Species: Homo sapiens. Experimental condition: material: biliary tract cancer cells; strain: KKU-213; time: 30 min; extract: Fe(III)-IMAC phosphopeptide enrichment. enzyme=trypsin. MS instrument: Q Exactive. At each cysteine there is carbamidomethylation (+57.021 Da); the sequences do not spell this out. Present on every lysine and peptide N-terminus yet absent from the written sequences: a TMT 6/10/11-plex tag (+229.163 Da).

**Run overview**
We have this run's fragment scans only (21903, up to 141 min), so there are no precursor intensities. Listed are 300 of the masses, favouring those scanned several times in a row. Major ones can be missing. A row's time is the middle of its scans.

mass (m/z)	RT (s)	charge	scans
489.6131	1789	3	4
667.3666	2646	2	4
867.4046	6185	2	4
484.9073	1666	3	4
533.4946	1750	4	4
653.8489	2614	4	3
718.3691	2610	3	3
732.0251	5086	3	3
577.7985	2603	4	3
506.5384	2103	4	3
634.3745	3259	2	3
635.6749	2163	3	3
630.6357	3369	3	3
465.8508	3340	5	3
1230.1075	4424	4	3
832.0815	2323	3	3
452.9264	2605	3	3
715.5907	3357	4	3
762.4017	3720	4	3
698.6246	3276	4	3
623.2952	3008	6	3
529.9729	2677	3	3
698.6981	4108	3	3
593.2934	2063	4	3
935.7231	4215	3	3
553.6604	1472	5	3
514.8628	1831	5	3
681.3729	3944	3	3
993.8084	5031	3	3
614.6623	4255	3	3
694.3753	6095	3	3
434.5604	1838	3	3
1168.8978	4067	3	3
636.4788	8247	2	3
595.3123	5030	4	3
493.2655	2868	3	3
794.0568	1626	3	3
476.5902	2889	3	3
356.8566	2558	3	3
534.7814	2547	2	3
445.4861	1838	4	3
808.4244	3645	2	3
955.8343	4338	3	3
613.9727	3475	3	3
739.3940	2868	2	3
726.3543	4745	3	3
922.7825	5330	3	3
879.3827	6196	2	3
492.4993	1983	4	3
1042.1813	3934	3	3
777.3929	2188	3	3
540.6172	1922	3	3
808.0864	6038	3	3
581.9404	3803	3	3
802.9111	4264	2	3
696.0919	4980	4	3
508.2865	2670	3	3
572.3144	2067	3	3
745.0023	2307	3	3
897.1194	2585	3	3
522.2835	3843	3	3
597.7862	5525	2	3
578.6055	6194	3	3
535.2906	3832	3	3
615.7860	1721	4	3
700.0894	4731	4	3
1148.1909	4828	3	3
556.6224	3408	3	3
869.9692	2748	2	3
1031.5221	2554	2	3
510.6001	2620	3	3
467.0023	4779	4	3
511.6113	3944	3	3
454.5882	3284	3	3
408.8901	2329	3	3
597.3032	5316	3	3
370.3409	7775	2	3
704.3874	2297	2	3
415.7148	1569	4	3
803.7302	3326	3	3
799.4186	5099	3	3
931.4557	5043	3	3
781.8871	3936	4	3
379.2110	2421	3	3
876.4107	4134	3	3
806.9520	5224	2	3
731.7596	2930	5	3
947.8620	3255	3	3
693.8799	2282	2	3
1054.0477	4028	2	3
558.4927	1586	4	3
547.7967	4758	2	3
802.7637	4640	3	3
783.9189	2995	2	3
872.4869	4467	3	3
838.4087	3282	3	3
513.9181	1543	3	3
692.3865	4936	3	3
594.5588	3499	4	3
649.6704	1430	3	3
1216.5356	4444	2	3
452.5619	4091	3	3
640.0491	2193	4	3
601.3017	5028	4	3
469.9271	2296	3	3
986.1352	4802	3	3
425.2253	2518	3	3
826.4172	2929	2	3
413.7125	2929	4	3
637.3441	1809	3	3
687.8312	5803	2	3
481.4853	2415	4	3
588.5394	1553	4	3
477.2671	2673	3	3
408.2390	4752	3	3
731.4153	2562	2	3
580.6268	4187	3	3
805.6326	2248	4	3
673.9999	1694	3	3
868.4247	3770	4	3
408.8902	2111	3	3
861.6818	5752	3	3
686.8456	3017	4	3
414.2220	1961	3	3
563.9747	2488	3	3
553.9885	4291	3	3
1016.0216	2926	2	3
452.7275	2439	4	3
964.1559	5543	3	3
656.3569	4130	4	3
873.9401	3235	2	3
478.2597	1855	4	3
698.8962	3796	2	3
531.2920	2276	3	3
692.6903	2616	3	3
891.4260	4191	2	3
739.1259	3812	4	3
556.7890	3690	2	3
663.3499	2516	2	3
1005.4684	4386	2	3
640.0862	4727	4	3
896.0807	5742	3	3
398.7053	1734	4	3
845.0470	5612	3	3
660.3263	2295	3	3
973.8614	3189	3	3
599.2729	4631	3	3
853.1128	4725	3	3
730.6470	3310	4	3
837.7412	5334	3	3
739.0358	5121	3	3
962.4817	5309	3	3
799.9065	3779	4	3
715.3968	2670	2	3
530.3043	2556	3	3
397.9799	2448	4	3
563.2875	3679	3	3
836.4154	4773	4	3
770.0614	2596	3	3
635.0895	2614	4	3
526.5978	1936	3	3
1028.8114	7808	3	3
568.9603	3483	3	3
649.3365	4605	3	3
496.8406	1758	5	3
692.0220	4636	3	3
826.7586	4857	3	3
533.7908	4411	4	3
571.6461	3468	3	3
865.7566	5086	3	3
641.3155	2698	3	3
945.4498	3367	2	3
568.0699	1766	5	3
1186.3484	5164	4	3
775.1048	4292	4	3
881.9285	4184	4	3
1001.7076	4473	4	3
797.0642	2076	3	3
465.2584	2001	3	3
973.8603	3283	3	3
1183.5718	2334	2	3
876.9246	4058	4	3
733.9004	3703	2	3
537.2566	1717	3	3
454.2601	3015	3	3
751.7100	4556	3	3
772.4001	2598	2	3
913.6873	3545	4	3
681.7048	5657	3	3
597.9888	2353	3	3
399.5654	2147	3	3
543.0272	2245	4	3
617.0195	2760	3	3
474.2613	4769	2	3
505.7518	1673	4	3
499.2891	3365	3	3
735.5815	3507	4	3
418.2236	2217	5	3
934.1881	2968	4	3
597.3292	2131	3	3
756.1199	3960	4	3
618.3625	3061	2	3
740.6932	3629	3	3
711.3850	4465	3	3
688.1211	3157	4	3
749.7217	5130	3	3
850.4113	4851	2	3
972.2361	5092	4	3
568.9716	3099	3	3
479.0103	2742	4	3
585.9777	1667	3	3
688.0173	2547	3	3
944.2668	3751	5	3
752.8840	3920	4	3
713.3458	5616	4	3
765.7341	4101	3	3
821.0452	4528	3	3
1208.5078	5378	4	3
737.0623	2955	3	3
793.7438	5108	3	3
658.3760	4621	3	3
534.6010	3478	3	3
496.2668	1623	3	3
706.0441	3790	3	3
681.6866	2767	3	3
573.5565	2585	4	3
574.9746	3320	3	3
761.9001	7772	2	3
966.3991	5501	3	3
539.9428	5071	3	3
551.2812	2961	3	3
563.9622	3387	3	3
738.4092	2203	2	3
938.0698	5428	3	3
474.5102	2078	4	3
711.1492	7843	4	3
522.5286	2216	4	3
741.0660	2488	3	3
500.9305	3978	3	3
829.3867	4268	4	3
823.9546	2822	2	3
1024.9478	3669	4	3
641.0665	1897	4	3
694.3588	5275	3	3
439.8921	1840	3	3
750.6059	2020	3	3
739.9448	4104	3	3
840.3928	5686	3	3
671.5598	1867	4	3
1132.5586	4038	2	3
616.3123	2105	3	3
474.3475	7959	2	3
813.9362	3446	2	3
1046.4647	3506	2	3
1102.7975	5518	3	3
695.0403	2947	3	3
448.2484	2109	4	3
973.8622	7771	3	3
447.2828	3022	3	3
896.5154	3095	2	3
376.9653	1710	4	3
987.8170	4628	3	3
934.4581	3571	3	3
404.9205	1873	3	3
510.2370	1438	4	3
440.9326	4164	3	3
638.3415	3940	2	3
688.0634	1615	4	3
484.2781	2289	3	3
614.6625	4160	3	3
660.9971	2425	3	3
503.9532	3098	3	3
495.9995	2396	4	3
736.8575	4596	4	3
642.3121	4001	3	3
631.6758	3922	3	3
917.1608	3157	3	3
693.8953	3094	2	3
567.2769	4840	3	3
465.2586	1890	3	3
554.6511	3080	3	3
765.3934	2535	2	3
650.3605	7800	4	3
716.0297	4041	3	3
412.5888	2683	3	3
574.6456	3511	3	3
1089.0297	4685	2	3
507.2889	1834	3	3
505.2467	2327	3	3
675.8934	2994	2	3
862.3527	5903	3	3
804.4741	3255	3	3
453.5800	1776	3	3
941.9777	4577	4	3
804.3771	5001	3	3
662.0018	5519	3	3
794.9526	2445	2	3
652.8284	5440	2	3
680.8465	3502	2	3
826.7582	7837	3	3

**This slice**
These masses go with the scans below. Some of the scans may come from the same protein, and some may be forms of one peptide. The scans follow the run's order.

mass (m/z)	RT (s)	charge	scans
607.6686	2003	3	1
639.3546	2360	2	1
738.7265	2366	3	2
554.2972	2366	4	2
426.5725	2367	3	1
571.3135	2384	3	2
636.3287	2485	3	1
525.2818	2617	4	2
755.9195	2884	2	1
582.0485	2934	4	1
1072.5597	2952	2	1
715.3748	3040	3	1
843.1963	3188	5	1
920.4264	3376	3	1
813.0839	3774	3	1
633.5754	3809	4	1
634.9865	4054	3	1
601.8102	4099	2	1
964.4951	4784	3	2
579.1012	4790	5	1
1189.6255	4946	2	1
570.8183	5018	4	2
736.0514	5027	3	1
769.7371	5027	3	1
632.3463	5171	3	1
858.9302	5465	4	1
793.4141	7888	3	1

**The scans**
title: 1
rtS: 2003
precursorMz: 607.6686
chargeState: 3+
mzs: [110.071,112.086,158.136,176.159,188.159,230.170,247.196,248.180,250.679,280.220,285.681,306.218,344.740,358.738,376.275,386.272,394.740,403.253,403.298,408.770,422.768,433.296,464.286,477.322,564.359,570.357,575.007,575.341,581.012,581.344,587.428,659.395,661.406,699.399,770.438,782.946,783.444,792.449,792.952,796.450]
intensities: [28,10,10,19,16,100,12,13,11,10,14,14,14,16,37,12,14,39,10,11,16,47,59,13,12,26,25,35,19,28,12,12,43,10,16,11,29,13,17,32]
Putative peptide: KEQT[Phospho]PEHGK (0.99)
From: Ribosomal L1 domain-containing protein 1 (RSL1D1, O76021)
Peak identities: 376.28 -> y1 +K, 433.30 -> y2 +G, 570.36 -> y3 +H, 285.68 -> y3(2+), 699.40 -> y4 +E, 796.45 -> y5 +P, 587.43 -> b1 +K, 358.74 -> b2(2+) +E, 422.77 -> b3(2+) +Q, 464.29 -> b4-H3PO4(2+), 575.01 -> parent-H3PO4(3+), 110.07 -> imm(H), 230.17 -> intact tag, 575.34 -> parent-H3PO4(3+) isotope

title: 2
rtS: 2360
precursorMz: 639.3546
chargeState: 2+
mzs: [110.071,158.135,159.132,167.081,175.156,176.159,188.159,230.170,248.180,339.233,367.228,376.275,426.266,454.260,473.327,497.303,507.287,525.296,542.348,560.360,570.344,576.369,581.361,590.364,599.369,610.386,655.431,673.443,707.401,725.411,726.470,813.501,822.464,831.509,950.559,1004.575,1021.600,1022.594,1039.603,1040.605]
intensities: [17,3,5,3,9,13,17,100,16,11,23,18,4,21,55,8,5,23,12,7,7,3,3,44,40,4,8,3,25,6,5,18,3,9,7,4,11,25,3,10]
Putative peptide: HSAIS[Phospho]PK (0.99)
From: Zinc finger CCCH domain-containing protein 8 (ZC3H8, Q8N5P1)
Peak identities: 376.28 -> y1 +K, 473.33 -> y2 +P, 367.23 -> b1 +H, 454.26 -> b2 +S, 525.30 -> b3 +A, 542.35 -> y3-H3PO4, 655.43 -> y4-H3PO4, 726.47 -> y5-H3PO4, 813.50 -> y6-H3PO4, 507.29 -> b3-H2O, 707.40 -> b5-H3PO4, 339.23 -> a1, 426.27 -> a2, 497.30 -> a3, 590.36 -> parent-H3PO4(2+), 110.07 -> imm(H), 230.17 -> intact tag

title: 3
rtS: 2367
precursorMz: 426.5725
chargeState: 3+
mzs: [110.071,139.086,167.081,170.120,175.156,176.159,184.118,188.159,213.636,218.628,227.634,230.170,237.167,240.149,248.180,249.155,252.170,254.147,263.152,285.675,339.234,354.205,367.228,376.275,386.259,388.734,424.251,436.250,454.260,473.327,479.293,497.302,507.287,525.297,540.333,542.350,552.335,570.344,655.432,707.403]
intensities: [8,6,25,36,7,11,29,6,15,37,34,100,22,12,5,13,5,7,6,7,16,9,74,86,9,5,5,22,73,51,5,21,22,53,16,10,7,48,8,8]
Same neutral mass as scan 2, in a different charge state and at about the same time. Recurring here: scan 2's b1, b2, b3, y1 and y2.
Putative peptide: HSAIS[Phospho]PK (0.99)
From: Zinc finger CCCH domain-containing protein 8 (ZC3H8, Q8N5P1)
Peak identities: 376.28 -> y1 +K, 473.33 -> y2 +P, 237.17 -> y2(2+), 367.23 -> b1 +H, 184.12 -> b1(2+), 454.26 -> b2 +S, 227.63 -> b2(2+), 525.30 -> b3 +A, 263.15 -> b3(2+), 542.35 -> y3-H3PO4, 655.43 -> y4-H3PO4, 436.25 -> b2-H2O, 218.63 -> b2-H2O(2+), 507.29 -> b3-H2O, 254.15 -> b3-H2O(2+), 707.40 -> b5-H3PO4, 354.21 -> b5-H3PO4(2+), 339.23 -> a1, 497.30 -> a3, 110.07 -> imm(H), 230.17 -> intact tag

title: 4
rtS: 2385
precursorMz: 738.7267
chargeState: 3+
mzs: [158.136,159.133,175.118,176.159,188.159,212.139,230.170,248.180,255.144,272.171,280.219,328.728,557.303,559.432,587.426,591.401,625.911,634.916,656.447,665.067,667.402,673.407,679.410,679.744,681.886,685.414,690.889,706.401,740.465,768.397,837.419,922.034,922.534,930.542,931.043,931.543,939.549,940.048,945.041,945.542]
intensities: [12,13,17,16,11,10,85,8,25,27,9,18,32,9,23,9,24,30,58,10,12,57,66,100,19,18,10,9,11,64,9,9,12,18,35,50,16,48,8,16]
Putative peptide: KS[Phospho]PAKS[Phospho]PNPSTPR (0.95)
From: Ribosomal L1 domain-containing protein 1 (RSL1D1, O76021)
Peak identities: 175.12 -> y1 +R, 272.17 -> y2 +P, 557.30 -> y5 +PST, 768.40 -> y7 +PN, 587.43 -> b1 +K, 255.14 -> y2-NH3, 837.42 -> y8-H3PO4, 681.89 -> y11-H3PO4(2+), 656.45 -> b2-H3PO4, 328.73 -> b2-H3PO4(2+), 591.40 -> b5-H3PO4(2+), 559.43 -> a1, 230.17 -> intact tag

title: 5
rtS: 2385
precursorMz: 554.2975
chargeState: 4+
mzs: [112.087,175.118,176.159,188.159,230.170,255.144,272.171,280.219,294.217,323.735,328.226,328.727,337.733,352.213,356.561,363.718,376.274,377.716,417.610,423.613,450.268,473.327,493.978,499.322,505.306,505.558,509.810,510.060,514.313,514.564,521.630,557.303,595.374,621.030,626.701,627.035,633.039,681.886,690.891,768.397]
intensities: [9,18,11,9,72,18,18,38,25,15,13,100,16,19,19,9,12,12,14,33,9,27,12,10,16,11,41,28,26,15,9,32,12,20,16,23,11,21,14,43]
The same neutral mass as scan 4, at another charge and at about the same time. Recurring here: scan 4's y1, y2, y5 and y7.
Putative peptide: KS[Phospho]PAKS[Phospho]PNPSTPR (0.99)
From: Ribosomal L1 domain-containing protein 1 (RSL1D1, O76021)
Peak identities: 175.12 -> y1 +R, 272.17 -> y2 +P, 557.30 -> y5 +PST, 768.40 -> y7 +PN, 294.22 -> b1(2+) +K, 377.72 -> b2(2+) +S[Phospho], 255.14 -> y2-NH3, 681.89 -> y11-H3PO4(2+), 328.73 -> b2-H3PO4(2+), 112.09 -> imm(R-NH3), 230.17 -> intact tag

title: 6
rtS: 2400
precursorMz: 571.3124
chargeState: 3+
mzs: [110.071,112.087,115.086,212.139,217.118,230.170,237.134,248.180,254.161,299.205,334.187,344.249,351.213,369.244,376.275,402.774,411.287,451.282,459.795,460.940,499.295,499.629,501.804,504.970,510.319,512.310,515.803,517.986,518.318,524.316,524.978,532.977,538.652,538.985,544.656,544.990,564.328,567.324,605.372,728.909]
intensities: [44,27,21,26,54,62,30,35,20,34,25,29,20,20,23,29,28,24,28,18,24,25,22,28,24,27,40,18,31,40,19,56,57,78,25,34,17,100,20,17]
Putative peptide: RPRPLS[Phospho]EPPRPT (0.90)
From: Macrophage-stimulating protein receptor (MST1R, Q04912)
Peak identities: 217.12 -> y2 +PT, 567.32 -> y5 +PPR, 459.80 -> b6-H3PO4(2+), 524.32 -> b7-H3PO4(2+), 538.65 -> parent-H3PO4(3+), 351.21 -> int(PRP), 112.09 -> imm(R-NH3), 230.17 -> intact tag, 538.99 -> parent-H3PO4(3+) isotope

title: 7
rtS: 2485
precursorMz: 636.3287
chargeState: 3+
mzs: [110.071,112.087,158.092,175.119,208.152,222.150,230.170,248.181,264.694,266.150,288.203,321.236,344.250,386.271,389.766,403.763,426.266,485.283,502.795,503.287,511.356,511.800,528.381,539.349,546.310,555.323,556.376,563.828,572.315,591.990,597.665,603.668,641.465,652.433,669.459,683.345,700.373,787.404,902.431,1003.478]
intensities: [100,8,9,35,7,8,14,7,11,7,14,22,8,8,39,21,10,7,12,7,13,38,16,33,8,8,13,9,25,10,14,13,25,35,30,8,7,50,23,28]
Putative peptide: RGILHTDSQS[Phospho]QSLR (0.50); or RGILHTDSQSQS[Phospho]LR (0.45)
Same sequence; the site is what is uncertain.
From: Tyrosine-protein phosphatase non-receptor type 14 (PTPN14, Q15678)
Peak identities, assuming the first: 175.12 -> y1 +R, 288.20 -> y2 +L, 386.27 -> b1 +R, 222.15 -> b2(2+) +G, 556.38 -> b3 +I, 669.46 -> b4 +L, 403.76 -> b5(2+) +H, 511.80 -> b7(2+) +TD, 158.09 -> y1-NH3, 485.28 -> y4-H2O, 572.32 -> y5-H3PO4, 700.37 -> y6-H3PO4, 787.40 -> y7-H3PO4, 902.43 -> y8-H3PO4, 1003.48 -> y9-H3PO4, 426.27 -> b2-NH3, 539.35 -> b3-NH3, 652.43 -> b4-NH3, 502.80 -> b7-H2O(2+), 546.31 -> b8-H2O(2+), 528.38 -> a3, 641.47 -> a4, 603.67 -> parent-H3PO4(3+), 110.07 -> imm(H), 112.09 -> imm(R-NH3), 230.17 -> intact tag

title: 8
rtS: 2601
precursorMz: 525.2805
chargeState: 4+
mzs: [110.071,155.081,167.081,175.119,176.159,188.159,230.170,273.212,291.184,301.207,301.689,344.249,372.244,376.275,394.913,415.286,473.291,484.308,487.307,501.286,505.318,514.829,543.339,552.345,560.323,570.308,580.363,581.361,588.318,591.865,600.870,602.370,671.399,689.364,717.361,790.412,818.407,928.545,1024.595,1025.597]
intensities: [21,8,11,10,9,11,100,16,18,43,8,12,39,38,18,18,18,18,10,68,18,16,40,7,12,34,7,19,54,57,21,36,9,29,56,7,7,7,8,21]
Putative peptide: AAESETPGKS[Phospho]PEK (0.99)
From: Ribosomal L1 domain-containing protein 1 (RSL1D1, O76021)
Peak identities: 376.28 -> y1 +K, 505.32 -> y2 +E, 602.37 -> y3 +P, 301.69 -> y3(2+), 301.21 -> b1 +A, 372.24 -> b2 +A, 501.29 -> b3 +E, 588.32 -> b4 +S, 717.36 -> b5 +E, 818.41 -> b6 +T, 487.31 -> y2-H2O, 514.83 -> y5-H3PO4(2+), 543.34 -> y6-H3PO4(2+), 591.87 -> y7-H3PO4(2+), 790.41 -> y10-H2O(2+), 570.31 -> b4-H2O, 273.21 -> a1, 344.25 -> a2, 473.29 -> a3, 560.32 -> a4, 689.36 -> a5, 155.08 -> int(PG), 415.29 -> int(GK), 230.17 -> intact tag

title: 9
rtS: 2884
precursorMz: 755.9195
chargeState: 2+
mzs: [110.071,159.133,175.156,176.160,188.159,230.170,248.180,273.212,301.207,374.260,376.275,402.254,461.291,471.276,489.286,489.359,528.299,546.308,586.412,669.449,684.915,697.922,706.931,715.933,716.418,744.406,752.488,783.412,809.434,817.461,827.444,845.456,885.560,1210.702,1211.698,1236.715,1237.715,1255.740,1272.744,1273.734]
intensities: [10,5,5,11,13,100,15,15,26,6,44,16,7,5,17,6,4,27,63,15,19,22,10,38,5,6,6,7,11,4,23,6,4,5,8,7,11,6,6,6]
Putative peptide: ATSGPTT[Phospho]PLK (0.99)
From: Uncharacterized protein C6orf132 (C6orf132, Q5T0Z8)
Peak identities: 376.28 -> y1 +K, 489.36 -> y2 +L, 586.41 -> y3 +P, 301.21 -> b1 +A, 402.25 -> b2 +T, 489.29 -> b3 +S, 546.31 -> b4 +G, 744.41 -> b6 +PT, 669.45 -> y4-H3PO4, 471.28 -> b3-H2O, 528.30 -> b4-H2O, 827.44 -> b7-H3PO4, 273.21 -> a1, 374.26 -> a2, 461.29 -> a3, 716.42 -> a6, 706.93 -> parent-H3PO4(2+), 230.17 -> intact tag

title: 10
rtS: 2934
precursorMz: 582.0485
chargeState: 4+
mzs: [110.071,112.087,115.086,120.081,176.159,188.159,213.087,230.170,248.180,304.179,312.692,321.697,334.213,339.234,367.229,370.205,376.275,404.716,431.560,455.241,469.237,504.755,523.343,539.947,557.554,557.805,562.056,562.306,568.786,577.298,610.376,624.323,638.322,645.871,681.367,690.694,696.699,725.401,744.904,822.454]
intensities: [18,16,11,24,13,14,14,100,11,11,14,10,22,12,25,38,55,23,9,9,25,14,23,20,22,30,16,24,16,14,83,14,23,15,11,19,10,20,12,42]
Putative peptide: HTRDS[Phospho]EAQRLPDSFK (0.99)
From: Stomatin (STOM, P27105)
Peak identities: 376.28 -> y1 +K, 523.34 -> y2 +F, 610.38 -> y3 +S, 725.40 -> y4 +D, 822.45 -> y5 +P, 645.87 -> y9(2+), 367.23 -> b1 +H, 312.69 -> b3(2+) +TR, 370.21 -> b4(2+) +D, 744.90 -> y11-H3PO4(2+), 304.18 -> b3-NH3(2+), 404.72 -> b5-H3PO4(2+), 469.24 -> b6-H3PO4(2+), 504.76 -> b7-H3PO4(2+), 568.79 -> b8-H3PO4(2+), 339.23 -> a1, 557.55 -> parent-H3PO4(4+), 213.09 -> int(PD), 110.07 -> imm(H), 112.09 -> imm(R-NH3), 120.08 -> imm(F), 230.17 -> intact tag, 557.81 -> parent-H3PO4(4+) isotope

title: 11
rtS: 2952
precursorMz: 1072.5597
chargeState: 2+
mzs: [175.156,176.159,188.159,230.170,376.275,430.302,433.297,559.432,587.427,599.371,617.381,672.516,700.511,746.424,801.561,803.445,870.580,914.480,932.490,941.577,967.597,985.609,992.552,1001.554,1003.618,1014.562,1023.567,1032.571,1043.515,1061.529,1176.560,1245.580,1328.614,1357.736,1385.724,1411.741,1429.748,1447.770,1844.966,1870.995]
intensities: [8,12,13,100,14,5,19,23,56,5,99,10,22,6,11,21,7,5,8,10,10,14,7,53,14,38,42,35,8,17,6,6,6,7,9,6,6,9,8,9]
Putative peptide: KLTS[Phospho]DEEGEPSGK (0.99)
From: RNA polymerase-associated protein LEO1 (LEO1, Q8WVC0)
Peak identities: 376.28 -> y1 +K, 433.30 -> y2 +G, 617.38 -> y4 +PS, 746.42 -> y5 +E, 803.45 -> y6 +G, 932.49 -> y7 +E, 1061.53 -> y8 +E, 1176.56 -> y9 +D, 587.43 -> b1 +K, 700.51 -> b2 +L, 801.56 -> b3 +T, 599.37 -> y4-H2O, 914.48 -> y7-H2O, 1043.52 -> y8-H2O, 1245.58 -> y10-H3PO4, 870.58 -> b4-H3PO4, 985.61 -> b5-H3PO4, 1429.75 -> b9-H3PO4, 559.43 -> a1, 672.52 -> a2, 1023.57 -> parent-H3PO4(2+), 230.17 -> intact tag

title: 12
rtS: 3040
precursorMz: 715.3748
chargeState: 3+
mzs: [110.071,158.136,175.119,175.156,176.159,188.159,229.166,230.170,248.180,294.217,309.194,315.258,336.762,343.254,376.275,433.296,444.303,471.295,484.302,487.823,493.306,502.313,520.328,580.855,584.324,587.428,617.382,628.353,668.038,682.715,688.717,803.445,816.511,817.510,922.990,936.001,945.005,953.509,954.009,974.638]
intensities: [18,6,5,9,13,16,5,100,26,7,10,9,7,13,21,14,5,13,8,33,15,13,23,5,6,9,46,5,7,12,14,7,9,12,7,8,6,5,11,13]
The same neutral mass as scan 11, at another charge. The peaks in common include scan 11's b1, y1, y2, y4 and y6.
Putative peptide: KLTS[Phospho]DEEGEPSGK (0.65); or KLT[Phospho]SDEEGEPSGK (0.35)
Same sequence; the site is what is uncertain.
From: RNA polymerase-associated protein LEO1 (LEO1, Q8WVC0)
Peak identities, assuming the first: 376.28 -> y1 +K, 433.30 -> y2 +G, 520.33 -> y3 +S, 617.38 -> y4 +P, 309.19 -> y4(2+), 803.45 -> y6 +GE, 587.43 -> b1 +K, 294.22 -> b1(2+), 502.31 -> y3-H2O, 493.31 -> b5-H3PO4(2+), 682.72 -> parent-H3PO4(3+), 230.17 -> intact tag

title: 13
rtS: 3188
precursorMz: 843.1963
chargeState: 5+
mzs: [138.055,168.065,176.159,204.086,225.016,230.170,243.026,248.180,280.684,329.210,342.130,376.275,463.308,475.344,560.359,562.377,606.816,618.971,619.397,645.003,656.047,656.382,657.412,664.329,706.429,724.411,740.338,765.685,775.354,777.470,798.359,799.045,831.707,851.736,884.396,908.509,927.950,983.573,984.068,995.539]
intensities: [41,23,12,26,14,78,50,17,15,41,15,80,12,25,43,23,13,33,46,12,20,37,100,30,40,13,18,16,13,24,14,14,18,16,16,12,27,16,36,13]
Putative peptide: EHEDKDDASGRSS[Phospho]PCLSTASQM[Oxidation]SSVSMASGSVK (0.50); or EHEDKDDAS[Phospho]GRSSPCLSTASQM[Oxidation]SSVSMASGSVK (0.15); or EHEDKDDASGRS[Phospho]SPCLSTASQM[Oxidation]SSVSMASGSVK (0.15)
Same sequence; the site is what is uncertain.
From: Calmodulin-regulated spectrin-associated protein 1 (CAMSAP1, Q5T5Y3), if the peptide is right
Peak identities, assuming the first: 376.28 -> y1 +K, 475.34 -> y2 +V, 562.38 -> y3 +S, 619.40 -> y4 +G, 706.43 -> y5 +S, 777.47 -> y6 +A, 908.51 -> y7 +M, 995.54 -> y8 +S, 740.34 -> b4, 606.82 -> b6(2+) +KD, 664.33 -> b7(2+) +D, 927.95 -> b13-H3PO4(2+), 230.17 -> intact tag

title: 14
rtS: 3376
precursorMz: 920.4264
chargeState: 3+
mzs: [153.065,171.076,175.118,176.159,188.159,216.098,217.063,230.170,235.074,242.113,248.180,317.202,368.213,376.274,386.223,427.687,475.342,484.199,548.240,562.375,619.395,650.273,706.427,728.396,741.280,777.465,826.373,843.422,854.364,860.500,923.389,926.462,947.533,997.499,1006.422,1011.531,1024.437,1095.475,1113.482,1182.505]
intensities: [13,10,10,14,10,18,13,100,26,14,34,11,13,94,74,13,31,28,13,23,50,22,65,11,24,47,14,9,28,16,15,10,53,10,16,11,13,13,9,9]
Putative peptide: SS[Phospho]PCLSTASQM[Oxidation]SSVSM[Oxidation]ASGSVK (0.98)
From: Calmodulin-regulated spectrin-associated protein 1 (CAMSAP1, Q5T5Y3)
Peak identities: 376.27 -> y1 +K, 475.34 -> y2 +V, 562.38 -> y3 +S, 619.40 -> y4 +G, 706.43 -> y5 +S, 777.47 -> y6 +A, 1011.53 -> y8 +SM[Oxidation], 317.20 -> b1 +S, 484.20 -> b2 +S[Phospho], 741.28 -> b4 +PC, 854.36 -> b5 +L, 1113.48 -> b8 +STA, 860.50 -> y7-CH4SO, 947.53 -> y8-CH4SO, 386.22 -> b2-H3PO4, 843.42 -> b6-H3PO4, 923.39 -> b6-H2O, 1024.44 -> b7-H2O, 1095.48 -> b8-H2O, 1182.51 -> b9-H2O, 826.37 -> a5, 216.10 -> int(SQ), 217.06 -> int(M[Oxidation]S-H2O), 235.07 -> int(M[Oxidation]S), 230.17 -> intact tag

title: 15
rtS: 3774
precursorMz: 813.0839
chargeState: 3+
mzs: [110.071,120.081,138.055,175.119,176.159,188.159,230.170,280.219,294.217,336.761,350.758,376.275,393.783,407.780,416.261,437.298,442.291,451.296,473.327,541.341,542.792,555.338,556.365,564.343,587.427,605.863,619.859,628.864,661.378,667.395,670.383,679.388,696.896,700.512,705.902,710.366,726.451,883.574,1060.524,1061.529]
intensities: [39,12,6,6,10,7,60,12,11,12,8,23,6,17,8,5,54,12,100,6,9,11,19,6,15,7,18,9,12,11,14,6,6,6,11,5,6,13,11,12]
Putative peptide: KLNS[Phospho]PEETAFQT[Phospho]PK (0.95)
From: Nucleoporin NDC1 (NDC1, Q9BTX1)
Peak identities: 376.28 -> y1 +K, 473.33 -> y2 +P, 587.43 -> b1 +K, 294.22 -> b1(2+), 700.51 -> b2 +L, 350.76 -> b2(2+), 407.78 -> b3(2+) +N, 556.37 -> y3-H3PO4, 883.57 -> b4-H3PO4, 442.29 -> b4-H3PO4(2+), 555.34 -> b6-H3PO4(2+), 619.86 -> b7-H3PO4(2+), 670.38 -> b8-H3PO4(2+), 710.37 -> b8-H2O(2+), 705.90 -> b9-H3PO4(2+), 120.08 -> imm(F), 230.17 -> intact tag

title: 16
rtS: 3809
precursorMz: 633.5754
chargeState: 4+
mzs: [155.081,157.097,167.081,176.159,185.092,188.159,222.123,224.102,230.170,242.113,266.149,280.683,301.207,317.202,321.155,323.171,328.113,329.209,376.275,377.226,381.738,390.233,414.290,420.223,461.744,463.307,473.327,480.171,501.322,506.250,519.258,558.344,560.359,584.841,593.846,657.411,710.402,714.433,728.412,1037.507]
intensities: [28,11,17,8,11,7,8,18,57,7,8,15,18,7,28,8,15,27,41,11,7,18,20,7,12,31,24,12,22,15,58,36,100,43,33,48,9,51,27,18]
Putative peptide: ALSGTS[Phospho]PDDVQPGPSVGPPSK (0.80); or ALSGT[Phospho]SPDDVQPGPSVGPPSK (0.15)
Same sequence; the site is what is uncertain.
From: Nitric oxide synthase-interacting protein (NOSIP, Q9Y314)
Peak identities, assuming the first: 376.28 -> y1 +K, 463.31 -> y2 +S, 560.36 -> y3 +P, 280.68 -> y3(2+), 657.41 -> y4 +P, 329.21 -> y4(2+), 714.43 -> y5 +G, 301.21 -> b1 +A, 414.29 -> b2 +L, 501.32 -> b3 +S, 558.34 -> b4 +G, 728.41 -> b6-H3PO4, 473.33 -> a3, 155.08 -> int(PG), 157.10 -> int(VG), 167.08 -> int(PS-H2O), 185.09 -> int(PS), 224.10 -> int(GPS-H2O), 242.11 -> int(GPS), 328.11 -> int(PDD), 230.17 -> intact tag

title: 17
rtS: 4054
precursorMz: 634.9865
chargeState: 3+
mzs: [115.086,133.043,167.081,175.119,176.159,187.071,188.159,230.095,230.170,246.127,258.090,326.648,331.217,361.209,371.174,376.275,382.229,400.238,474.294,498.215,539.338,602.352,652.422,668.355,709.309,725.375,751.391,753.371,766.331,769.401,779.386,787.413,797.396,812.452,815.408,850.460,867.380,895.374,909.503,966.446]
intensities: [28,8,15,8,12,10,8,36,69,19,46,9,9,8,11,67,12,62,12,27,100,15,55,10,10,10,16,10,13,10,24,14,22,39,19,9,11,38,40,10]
Putative peptide: TS[Phospho]PGGGEVPCLYK (0.99)
From: Uncharacterized protein C6orf132 (C6orf132, Q5T0Z8)
Peak identities: 376.28 -> y1 +K, 539.34 -> y2 +Y, 652.42 -> y3 +L, 812.45 -> y4 +C, 909.50 -> y5 +P, 331.22 -> b1 +T, 498.22 -> b2 +S[Phospho], 709.31 -> b5 +PGG, 766.33 -> b6 +G, 895.37 -> b7 +E, 400.24 -> b2-H3PO4, 668.36 -> b6-H3PO4, 797.40 -> b7-H3PO4, 867.38 -> a7, 187.07 -> int(GE), 230.10 -> int(PC-CO), 258.09 -> int(PC), 371.17 -> int(PCL), 133.04 -> imm(C(cam)), 230.17 -> intact tag

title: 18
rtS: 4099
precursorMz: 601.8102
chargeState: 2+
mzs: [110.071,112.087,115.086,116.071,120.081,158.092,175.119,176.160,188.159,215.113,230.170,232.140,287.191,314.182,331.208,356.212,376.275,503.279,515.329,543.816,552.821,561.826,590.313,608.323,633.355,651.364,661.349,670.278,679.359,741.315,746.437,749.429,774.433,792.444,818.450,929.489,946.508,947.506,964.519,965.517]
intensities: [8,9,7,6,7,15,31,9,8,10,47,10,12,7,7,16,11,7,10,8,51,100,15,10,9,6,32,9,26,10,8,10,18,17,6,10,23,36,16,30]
Putative peptide: GS[Phospho]FSALVGR (0.99)
From: Cullin-4A (CUL4A, Q13619)
Peak identities: 175.12 -> y1 +R, 232.14 -> y2 +G, 331.21 -> y3 +V, 515.33 -> y5 +AL, 749.43 -> y7 +FS, 287.19 -> b1 +G, 158.09 -> y1-NH3, 215.11 -> y2-NH3, 314.18 -> y3-NH3, 818.45 -> y8-H3PO4, 356.21 -> b2-H3PO4, 503.28 -> b3-H3PO4, 590.31 -> b4-H3PO4, 670.28 -> b4-H2O, 661.35 -> b5-H3PO4, 741.32 -> b5-H2O, 774.43 -> b6-H3PO4, 552.82 -> parent-H3PO4(2+), 112.09 -> imm(R-NH3), 120.08 -> imm(F), 230.17 -> intact tag

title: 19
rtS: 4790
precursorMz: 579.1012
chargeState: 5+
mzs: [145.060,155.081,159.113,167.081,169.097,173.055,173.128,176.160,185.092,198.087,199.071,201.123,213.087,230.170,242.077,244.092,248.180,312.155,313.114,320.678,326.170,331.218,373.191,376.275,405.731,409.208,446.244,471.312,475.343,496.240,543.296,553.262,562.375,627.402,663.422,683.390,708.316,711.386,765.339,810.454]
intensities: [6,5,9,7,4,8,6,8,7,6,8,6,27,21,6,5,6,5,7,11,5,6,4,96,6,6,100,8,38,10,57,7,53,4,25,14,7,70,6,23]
Putative peptide: TDPPAVN[Deamidated]GAS[Phospho]LGPSISEPDLTSVK (0.45); or TDPPAVNGAS[Phospho]LGPSISEPDLTSVK with an M+1 precursor (0.25); or TDPPAVNGASLGPS[Phospho]ISEPDLTSVK with an M+1 precursor (0.10); or TDPPAVNGASLGPSIS[Phospho]EPDLTSVK with an M+1 precursor (0.10)
From: Tyrosine-protein phosphatase non-receptor type 14 (PTPN14, Q15678)
Peak identities, assuming the first: 376.28 -> y1 +K, 475.34 -> y2 +V, 562.38 -> y3 +S, 663.42 -> y4 +T, 331.22 -> b1 +T, 446.24 -> b2 +D, 543.30 -> b3 +P, 711.39 -> b5 +PA, 810.45 -> b6 +V, 683.39 -> a5, 145.06 -> int(N[Deamidated]G-CO), 155.08 -> int(GP), 167.08 -> int(PS-H2O), 169.10 -> int(PA), 173.06 -> int(N[Deamidated]G), 173.13 -> int(SI-CO), 185.09 -> int(PS), 201.12 -> int(SI), 213.09 -> int(DP), 244.09 -> int(N[Deamidated]GA), 326.17 -> int(PDL), 230.17 -> intact tag

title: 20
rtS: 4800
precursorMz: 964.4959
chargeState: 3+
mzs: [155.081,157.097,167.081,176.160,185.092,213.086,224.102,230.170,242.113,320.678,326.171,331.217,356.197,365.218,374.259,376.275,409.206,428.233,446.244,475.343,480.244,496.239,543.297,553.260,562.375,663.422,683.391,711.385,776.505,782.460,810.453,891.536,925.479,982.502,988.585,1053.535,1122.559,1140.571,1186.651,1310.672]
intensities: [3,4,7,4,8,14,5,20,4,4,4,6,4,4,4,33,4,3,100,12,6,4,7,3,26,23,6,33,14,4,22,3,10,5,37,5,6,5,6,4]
Putative peptide: TDPPAVN[Deamidated]GAS[Phospho]LGPSISEPDLTSVK (0.90)
From: Tyrosine-protein phosphatase non-receptor type 14 (PTPN14, Q15678)
Peak identities: 376.28 -> y1 +K, 475.34 -> y2 +V, 562.38 -> y3 +S, 663.42 -> y4 +T, 776.51 -> y5 +L, 891.54 -> y6 +D, 988.59 -> y7 +P, 331.22 -> b1 +T, 446.24 -> b2 +D, 543.30 -> b3 +P, 711.39 -> b5 +PA, 810.45 -> b6 +V, 925.48 -> b7 +N[Deamidated], 982.50 -> b8 +G, 1053.54 -> b9 +A, 1186.65 -> y9-H2O, 428.23 -> b2-H2O, 1122.56 -> b10-H3PO4, 683.39 -> a5, 782.46 -> a6, 155.08 -> int(GP), 157.10 -> int(PS-CO), 167.08 -> int(PS-H2O), 185.09 -> int(PS), 213.09 -> int(DP), 224.10 -> int(GPS-H2O), 242.11 -> int(GPS), 326.17 -> int(PDL), 365.22 -> int(PPAV), 480.24 -> int(PPAVN[Deamidated]), 230.17 -> intact tag

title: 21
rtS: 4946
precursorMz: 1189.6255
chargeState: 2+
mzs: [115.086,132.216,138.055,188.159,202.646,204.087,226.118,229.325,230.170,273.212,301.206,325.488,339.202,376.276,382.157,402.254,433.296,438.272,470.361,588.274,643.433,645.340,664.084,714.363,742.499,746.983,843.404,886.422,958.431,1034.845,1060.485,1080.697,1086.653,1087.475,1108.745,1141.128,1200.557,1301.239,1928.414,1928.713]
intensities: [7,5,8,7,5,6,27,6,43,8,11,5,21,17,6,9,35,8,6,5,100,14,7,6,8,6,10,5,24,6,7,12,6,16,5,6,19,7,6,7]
Putative peptide: ATNES[Phospho]EDEIPQLVPIGK (0.90)
From: Ribosomal L1 domain-containing protein 1 (RSL1D1, O76021)
Peak identities: 376.28 -> y1 +K, 433.30 -> y2 +G, 643.43 -> y4 +PI, 742.50 -> y5 +V, 1080.70 -> y8 +PQL, 301.21 -> b1 +A, 402.25 -> b2 +T, 645.34 -> b4 +NE, 714.36 -> b5-H3PO4, 843.40 -> b6-H3PO4, 958.43 -> b7-H3PO4, 1087.48 -> b8-H3PO4, 1200.56 -> b9-H3PO4, 273.21 -> a1, 226.12 -> int(PQ), 339.20 -> int(IPQ), 438.27 -> int(PQLV), 230.17 -> intact tag

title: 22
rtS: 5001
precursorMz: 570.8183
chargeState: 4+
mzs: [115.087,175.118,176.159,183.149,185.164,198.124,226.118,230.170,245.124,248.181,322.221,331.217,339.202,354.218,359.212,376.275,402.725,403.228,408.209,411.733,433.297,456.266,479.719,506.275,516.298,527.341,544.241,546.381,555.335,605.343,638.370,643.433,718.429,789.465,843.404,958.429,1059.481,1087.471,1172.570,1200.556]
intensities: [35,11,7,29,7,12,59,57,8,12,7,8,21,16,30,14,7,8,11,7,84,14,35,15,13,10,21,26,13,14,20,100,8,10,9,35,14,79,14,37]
Relative to scan 21, the neutral mass is about 97.99 Da lighter. Shared peaks include that scan's y1, y2 and y4.
Putative peptide: ATNES[Dehydrated]EDEIPQLVPIGK (0.75)
From: Ribosomal L1 domain-containing protein 1 (RSL1D1, O76021), if the peptide is right
Peak identities: 376.28 -> y1 +K, 433.30 -> y2 +G, 546.38 -> y3 +I, 643.43 -> y4 +P, 322.22 -> y4(2+), 516.30 -> b3 +ATN, 843.40 -> b6 +ES[Dehydrated]E, 958.43 -> b7 +D, 1087.47 -> b8 +E, 1200.56 -> b9 +I, 1059.48 -> a8, 1172.57 -> a9, 198.12 -> int(PQ-CO), 226.12 -> int(PQ), 339.20 -> int(IPQ), 230.17 -> intact tag

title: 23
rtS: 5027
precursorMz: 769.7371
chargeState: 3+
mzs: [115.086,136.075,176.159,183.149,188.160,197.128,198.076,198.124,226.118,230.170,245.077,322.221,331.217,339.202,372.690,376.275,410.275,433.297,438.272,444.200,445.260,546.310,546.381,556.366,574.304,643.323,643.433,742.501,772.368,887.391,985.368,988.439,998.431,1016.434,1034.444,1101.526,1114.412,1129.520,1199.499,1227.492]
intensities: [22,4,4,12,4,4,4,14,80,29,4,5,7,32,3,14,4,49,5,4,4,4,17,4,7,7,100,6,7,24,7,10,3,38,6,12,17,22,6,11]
Compared with scan 21, the neutral mass is about 71.05 Da lighter. Shared peaks include scan 21's y1, y2, y4 and y5. Shifted by that mass: that scan's b4 to 574.30 (b3 here).
Putative peptide: TNES[Phospho]EDEIPQLVPIGK (0.99)
From: Ribosomal L1 domain-containing protein 1 (RSL1D1, O76021)
Peak identities: 376.28 -> y1 +K, 433.30 -> y2 +G, 546.38 -> y3 +I, 643.43 -> y4 +P, 322.22 -> y4(2+), 742.50 -> y5 +V, 331.22 -> b1 +T, 445.26 -> b2 +N, 574.30 -> b3 +E, 985.37 -> b6 +S[Phospho]ED, 1114.41 -> b7 +E, 1227.49 -> b8 +I, 643.32 -> b4-H3PO4, 772.37 -> b5-H3PO4, 887.39 -> b6-H3PO4, 1016.43 -> b7-H3PO4, 1129.52 -> b8-H3PO4, 546.31 -> a3, 1199.50 -> a8, 197.13 -> int(VP), 198.12 -> int(PQ-CO), 226.12 -> int(PQ), 245.08 -> int(ED), 339.20 -> int(IPQ), 438.27 -> int(PQLV), 230.17 -> intact tag

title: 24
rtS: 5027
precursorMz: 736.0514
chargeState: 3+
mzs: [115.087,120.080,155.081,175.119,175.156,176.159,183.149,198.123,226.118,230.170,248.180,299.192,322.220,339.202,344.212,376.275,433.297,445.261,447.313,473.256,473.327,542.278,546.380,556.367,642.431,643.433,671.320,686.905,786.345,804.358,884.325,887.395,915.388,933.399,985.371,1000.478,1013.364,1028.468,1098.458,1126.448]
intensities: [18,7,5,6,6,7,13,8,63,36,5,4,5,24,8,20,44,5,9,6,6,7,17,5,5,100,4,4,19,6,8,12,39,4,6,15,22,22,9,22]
Against scan 23, the neutral mass is about 101.06 Da lighter. Shared peaks include scan 23's y1, y2, y3, y4 and y4(2+). Shifted by that mass: that scan's b2 to 344.21 (b1 here), b3 to 473.26 (b2 here), b6 to 884.33 (b5 here), b7 to 1013.36 (b6 here), b8 to 1126.45 (b7 here).
Putative peptide: NES[Phospho]EDEIPQLVPIGK (0.99)
From: Ribosomal L1 domain-containing protein 1 (RSL1D1, O76021)
Peak identities: 376.28 -> y1 +K, 433.30 -> y2 +G, 546.38 -> y3 +I, 643.43 -> y4 +P, 322.22 -> y4(2+), 344.21 -> b1 +N, 473.26 -> b2 +E, 884.33 -> b5 +S[Phospho]ED, 1013.36 -> b6 +E, 1126.45 -> b7 +I, 542.28 -> b3-H3PO4, 671.32 -> b4-H3PO4, 786.35 -> b5-H3PO4, 915.39 -> b6-H3PO4, 1028.47 -> b7-H3PO4, 445.26 -> a2, 985.37 -> a6, 1098.46 -> a7, 198.12 -> int(PQ-CO), 226.12 -> int(PQ), 339.20 -> int(IPQ), 230.17 -> intact tag

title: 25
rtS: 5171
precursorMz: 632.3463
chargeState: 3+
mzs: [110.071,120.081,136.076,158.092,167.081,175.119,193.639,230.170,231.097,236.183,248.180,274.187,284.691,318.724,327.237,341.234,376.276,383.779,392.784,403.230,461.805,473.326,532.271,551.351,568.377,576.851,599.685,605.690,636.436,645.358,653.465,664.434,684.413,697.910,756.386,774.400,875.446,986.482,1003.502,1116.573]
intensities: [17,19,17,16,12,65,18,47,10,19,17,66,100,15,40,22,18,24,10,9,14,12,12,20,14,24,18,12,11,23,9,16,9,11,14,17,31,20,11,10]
Putative peptide: RLS[Phospho]LLQTELEEVR (0.99)
From: Putative uncharacterized protein MYH16 (MYH16, Q9H6N6)
Peak identities: 175.12 -> y1 +R, 274.19 -> y2 +V, 403.23 -> y3 +E, 532.27 -> y4 +E, 645.36 -> y5 +L, 774.40 -> y6 +E, 875.45 -> y7 +T, 1003.50 -> y8 +Q, 193.64 -> b1(2+) +R, 158.09 -> y1-NH3, 756.39 -> y6-H2O, 986.48 -> y8-NH3, 568.38 -> b3-H3PO4, 284.69 -> b3-H3PO4(2+), 341.23 -> b4-H3PO4(2+), 461.81 -> b6-H3PO4(2+), 576.85 -> b8-H3PO4(2+), 697.91 -> b10-H3PO4(2+), 599.69 -> parent-H3PO4(3+), 231.10 -> int(TE), 230.17 -> intact tag

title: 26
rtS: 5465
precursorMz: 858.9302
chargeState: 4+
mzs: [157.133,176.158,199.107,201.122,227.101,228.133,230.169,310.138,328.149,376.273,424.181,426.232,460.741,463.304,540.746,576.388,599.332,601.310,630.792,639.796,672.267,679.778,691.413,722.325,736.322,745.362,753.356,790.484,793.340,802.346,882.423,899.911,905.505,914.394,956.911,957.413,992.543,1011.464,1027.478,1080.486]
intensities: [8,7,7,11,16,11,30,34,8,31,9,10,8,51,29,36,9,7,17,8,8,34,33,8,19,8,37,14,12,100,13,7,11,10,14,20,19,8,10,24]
Putative peptide: ENQGSHES[Phospho]PTLNPETVAINLSDVDLSK (0.98)
From: Tumor necrosis factor receptor superfamily member 6 (FAS, P25445)
Peak identities: 376.27 -> y1 +K, 463.30 -> y2 +S, 576.39 -> y3 +L, 691.41 -> y4 +D, 790.48 -> y5 +V, 905.51 -> y6 +D, 992.54 -> y7 +S, 601.31 -> b3 +ENQ, 745.36 -> b5 +GS, 882.42 -> b6 +H, 1011.46 -> b7 +E, 802.35 -> b12(2+), 1080.49 -> b8-H3PO4, 540.75 -> b8-H3PO4(2+), 639.80 -> b10-H3PO4(2+), 679.78 -> b10-H2O(2+), 736.32 -> b11-H2O(2+), 753.36 -> b12-H3PO4(2+), 793.34 -> b12-H2O(2+), 956.91 -> b15-H2O(2+), 199.11 -> int(PT), 201.12 -> int(TV), 227.10 -> int(PE), 228.13 -> int(LN), 310.14 -> int(PET-H2O), 328.15 -> int(PET), 426.23 -> int(PTLN), 230.17 -> intact tag, 957.41 -> b15-H2O(2+) isotope

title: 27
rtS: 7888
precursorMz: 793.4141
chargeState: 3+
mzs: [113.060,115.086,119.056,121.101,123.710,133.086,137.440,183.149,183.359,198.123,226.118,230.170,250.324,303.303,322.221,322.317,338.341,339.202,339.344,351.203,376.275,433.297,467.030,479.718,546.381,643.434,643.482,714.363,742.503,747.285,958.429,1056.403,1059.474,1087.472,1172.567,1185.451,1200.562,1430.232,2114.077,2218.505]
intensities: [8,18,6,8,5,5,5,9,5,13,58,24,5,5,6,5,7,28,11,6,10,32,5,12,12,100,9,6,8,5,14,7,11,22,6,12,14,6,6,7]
Same neutral mass as scan 21, in a different charge state, but 49 min later. The peaks in common include scan 21's y1, y2, y4 and y5.
Putative peptide: ATNES[Phospho]EDEIPQLVPIGK (0.80); or AT[Phospho]NESEDEIPQLVPIGK (0.15)
Same sequence; the site is what is uncertain.
From: Ribosomal L1 domain-containing protein 1 (RSL1D1, O76021)
Peak identities, assuming the first: 376.28 -> y1 +K, 433.30 -> y2 +G, 546.38 -> y3 +I, 643.43 -> y4 +P, 322.22 -> y4(2+), 742.50 -> y5 +V, 1056.40 -> b7, 1185.45 -> b8 +E, 714.36 -> b5-H3PO4, 958.43 -> b7-H3PO4, 1087.47 -> b8-H3PO4, 1200.56 -> b9-H3PO4, 198.12 -> int(PQ-CO), 226.12 -> int(PQ), 339.20 -> int(IPQ), 230.17 -> intact tag

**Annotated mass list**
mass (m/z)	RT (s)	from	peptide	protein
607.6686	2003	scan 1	KEQT[Phospho]PEHGK	RSL1D1
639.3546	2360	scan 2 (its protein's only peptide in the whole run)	HSAIS[Phospho]PK	ZC3H8 (rests on one peptide)
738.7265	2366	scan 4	KS[Phospho]PAKS[Phospho]PNPSTPR	RSL1D1
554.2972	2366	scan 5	KS[Phospho]PAKS[Phospho]PNPSTPR	RSL1D1
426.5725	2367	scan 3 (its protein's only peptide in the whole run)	HSAIS[Phospho]PK	ZC3H8 (rests on one peptide)
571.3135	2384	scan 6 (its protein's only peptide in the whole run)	RPRPLS[Phospho]EPPRPT	MST1R (rests on one peptide)
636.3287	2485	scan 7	RGILHTDSQS[Phospho]QSLR (site uncertain)	PTPN14
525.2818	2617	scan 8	AAESETPGKS[Phospho]PEK	RSL1D1
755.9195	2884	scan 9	ATSGPTT[Phospho]PLK	C6orf132
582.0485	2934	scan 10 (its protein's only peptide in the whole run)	HTRDS[Phospho]EAQRLPDSFK	STOM (rests on one peptide)
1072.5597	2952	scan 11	KLTS[Phospho]DEEGEPSGK	LEO1
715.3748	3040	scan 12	KLTS[Phospho]DEEGEPSGK (site uncertain)	LEO1
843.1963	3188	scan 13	EHEDKDDASGRSS[Phospho]PCLSTASQM[Oxidation]SSVSMASGSVK (only a guess)	CAMSAP1, if the peptide is right
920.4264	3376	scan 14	SS[Phospho]PCLSTASQM[Oxidation]SSVSM[Oxidation]ASGSVK	CAMSAP1
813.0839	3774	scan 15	KLNS[Phospho]PEETAFQT[Phospho]PK	NDC1
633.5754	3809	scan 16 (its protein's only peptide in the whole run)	ALSGTS[Phospho]PDDVQPGPSVGPPSK (site uncertain)	NOSIP (rests on one peptide)
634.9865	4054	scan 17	TS[Phospho]PGGGEVPCLYK	C6orf132
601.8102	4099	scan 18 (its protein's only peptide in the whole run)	GS[Phospho]FSALVGR	CUL4A (rests on one peptide)
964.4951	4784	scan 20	TDPPAVN[Deamidated]GAS[Phospho]LGPSISEPDLTSVK	PTPN14
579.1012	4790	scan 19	TDPPAVN[Deamidated]GAS[Phospho]LGPSISEPDLTSVK (modification uncertain)	PTPN14
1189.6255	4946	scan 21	ATNES[Phospho]EDEIPQLVPIGK	RSL1D1
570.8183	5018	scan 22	ATNES[Dehydrated]EDEIPQLVPIGK (uncertain)	RSL1D1, if the peptide is right
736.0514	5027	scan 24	NES[Phospho]EDEIPQLVPIGK	RSL1D1
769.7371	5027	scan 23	TNES[Phospho]EDEIPQLVPIGK	RSL1D1
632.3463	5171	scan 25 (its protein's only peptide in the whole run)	RLS[Phospho]LLQTELEEVR	MYH16 (rests on one peptide)
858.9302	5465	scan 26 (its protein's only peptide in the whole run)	ENQGSHES[Phospho]PTLNPETVAINLSDVDLSK	FAS (rests on one peptide)
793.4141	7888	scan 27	ATNES[Phospho]EDEIPQLVPIGK (site uncertain)	RSL1D1

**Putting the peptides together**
- Scans 1, 4, 5, 8, 21, 23, 24 and 27: 6 peptides of Ribosomal L1 domain-containing protein 1 (RSL1D1, O76021). These scans cover residues 337-345, 357-373, 391-403 and 418-430 of its 490 residues. Scan 22 may belong here too.
- Scans 7, 19 and 20: 2 peptides of Tyrosine-protein phosphatase non-receptor type 14 (PTPN14, Q15678). These scans cover residues 454-467 and 794-817 of its 1187 residues.
- Scans 9 and 17: 2 peptides of Uncharacterized protein C6orf132 (C6orf132, Q5T0Z8). These scans cover residues 675-684 and 758-770 of its 1188 residues.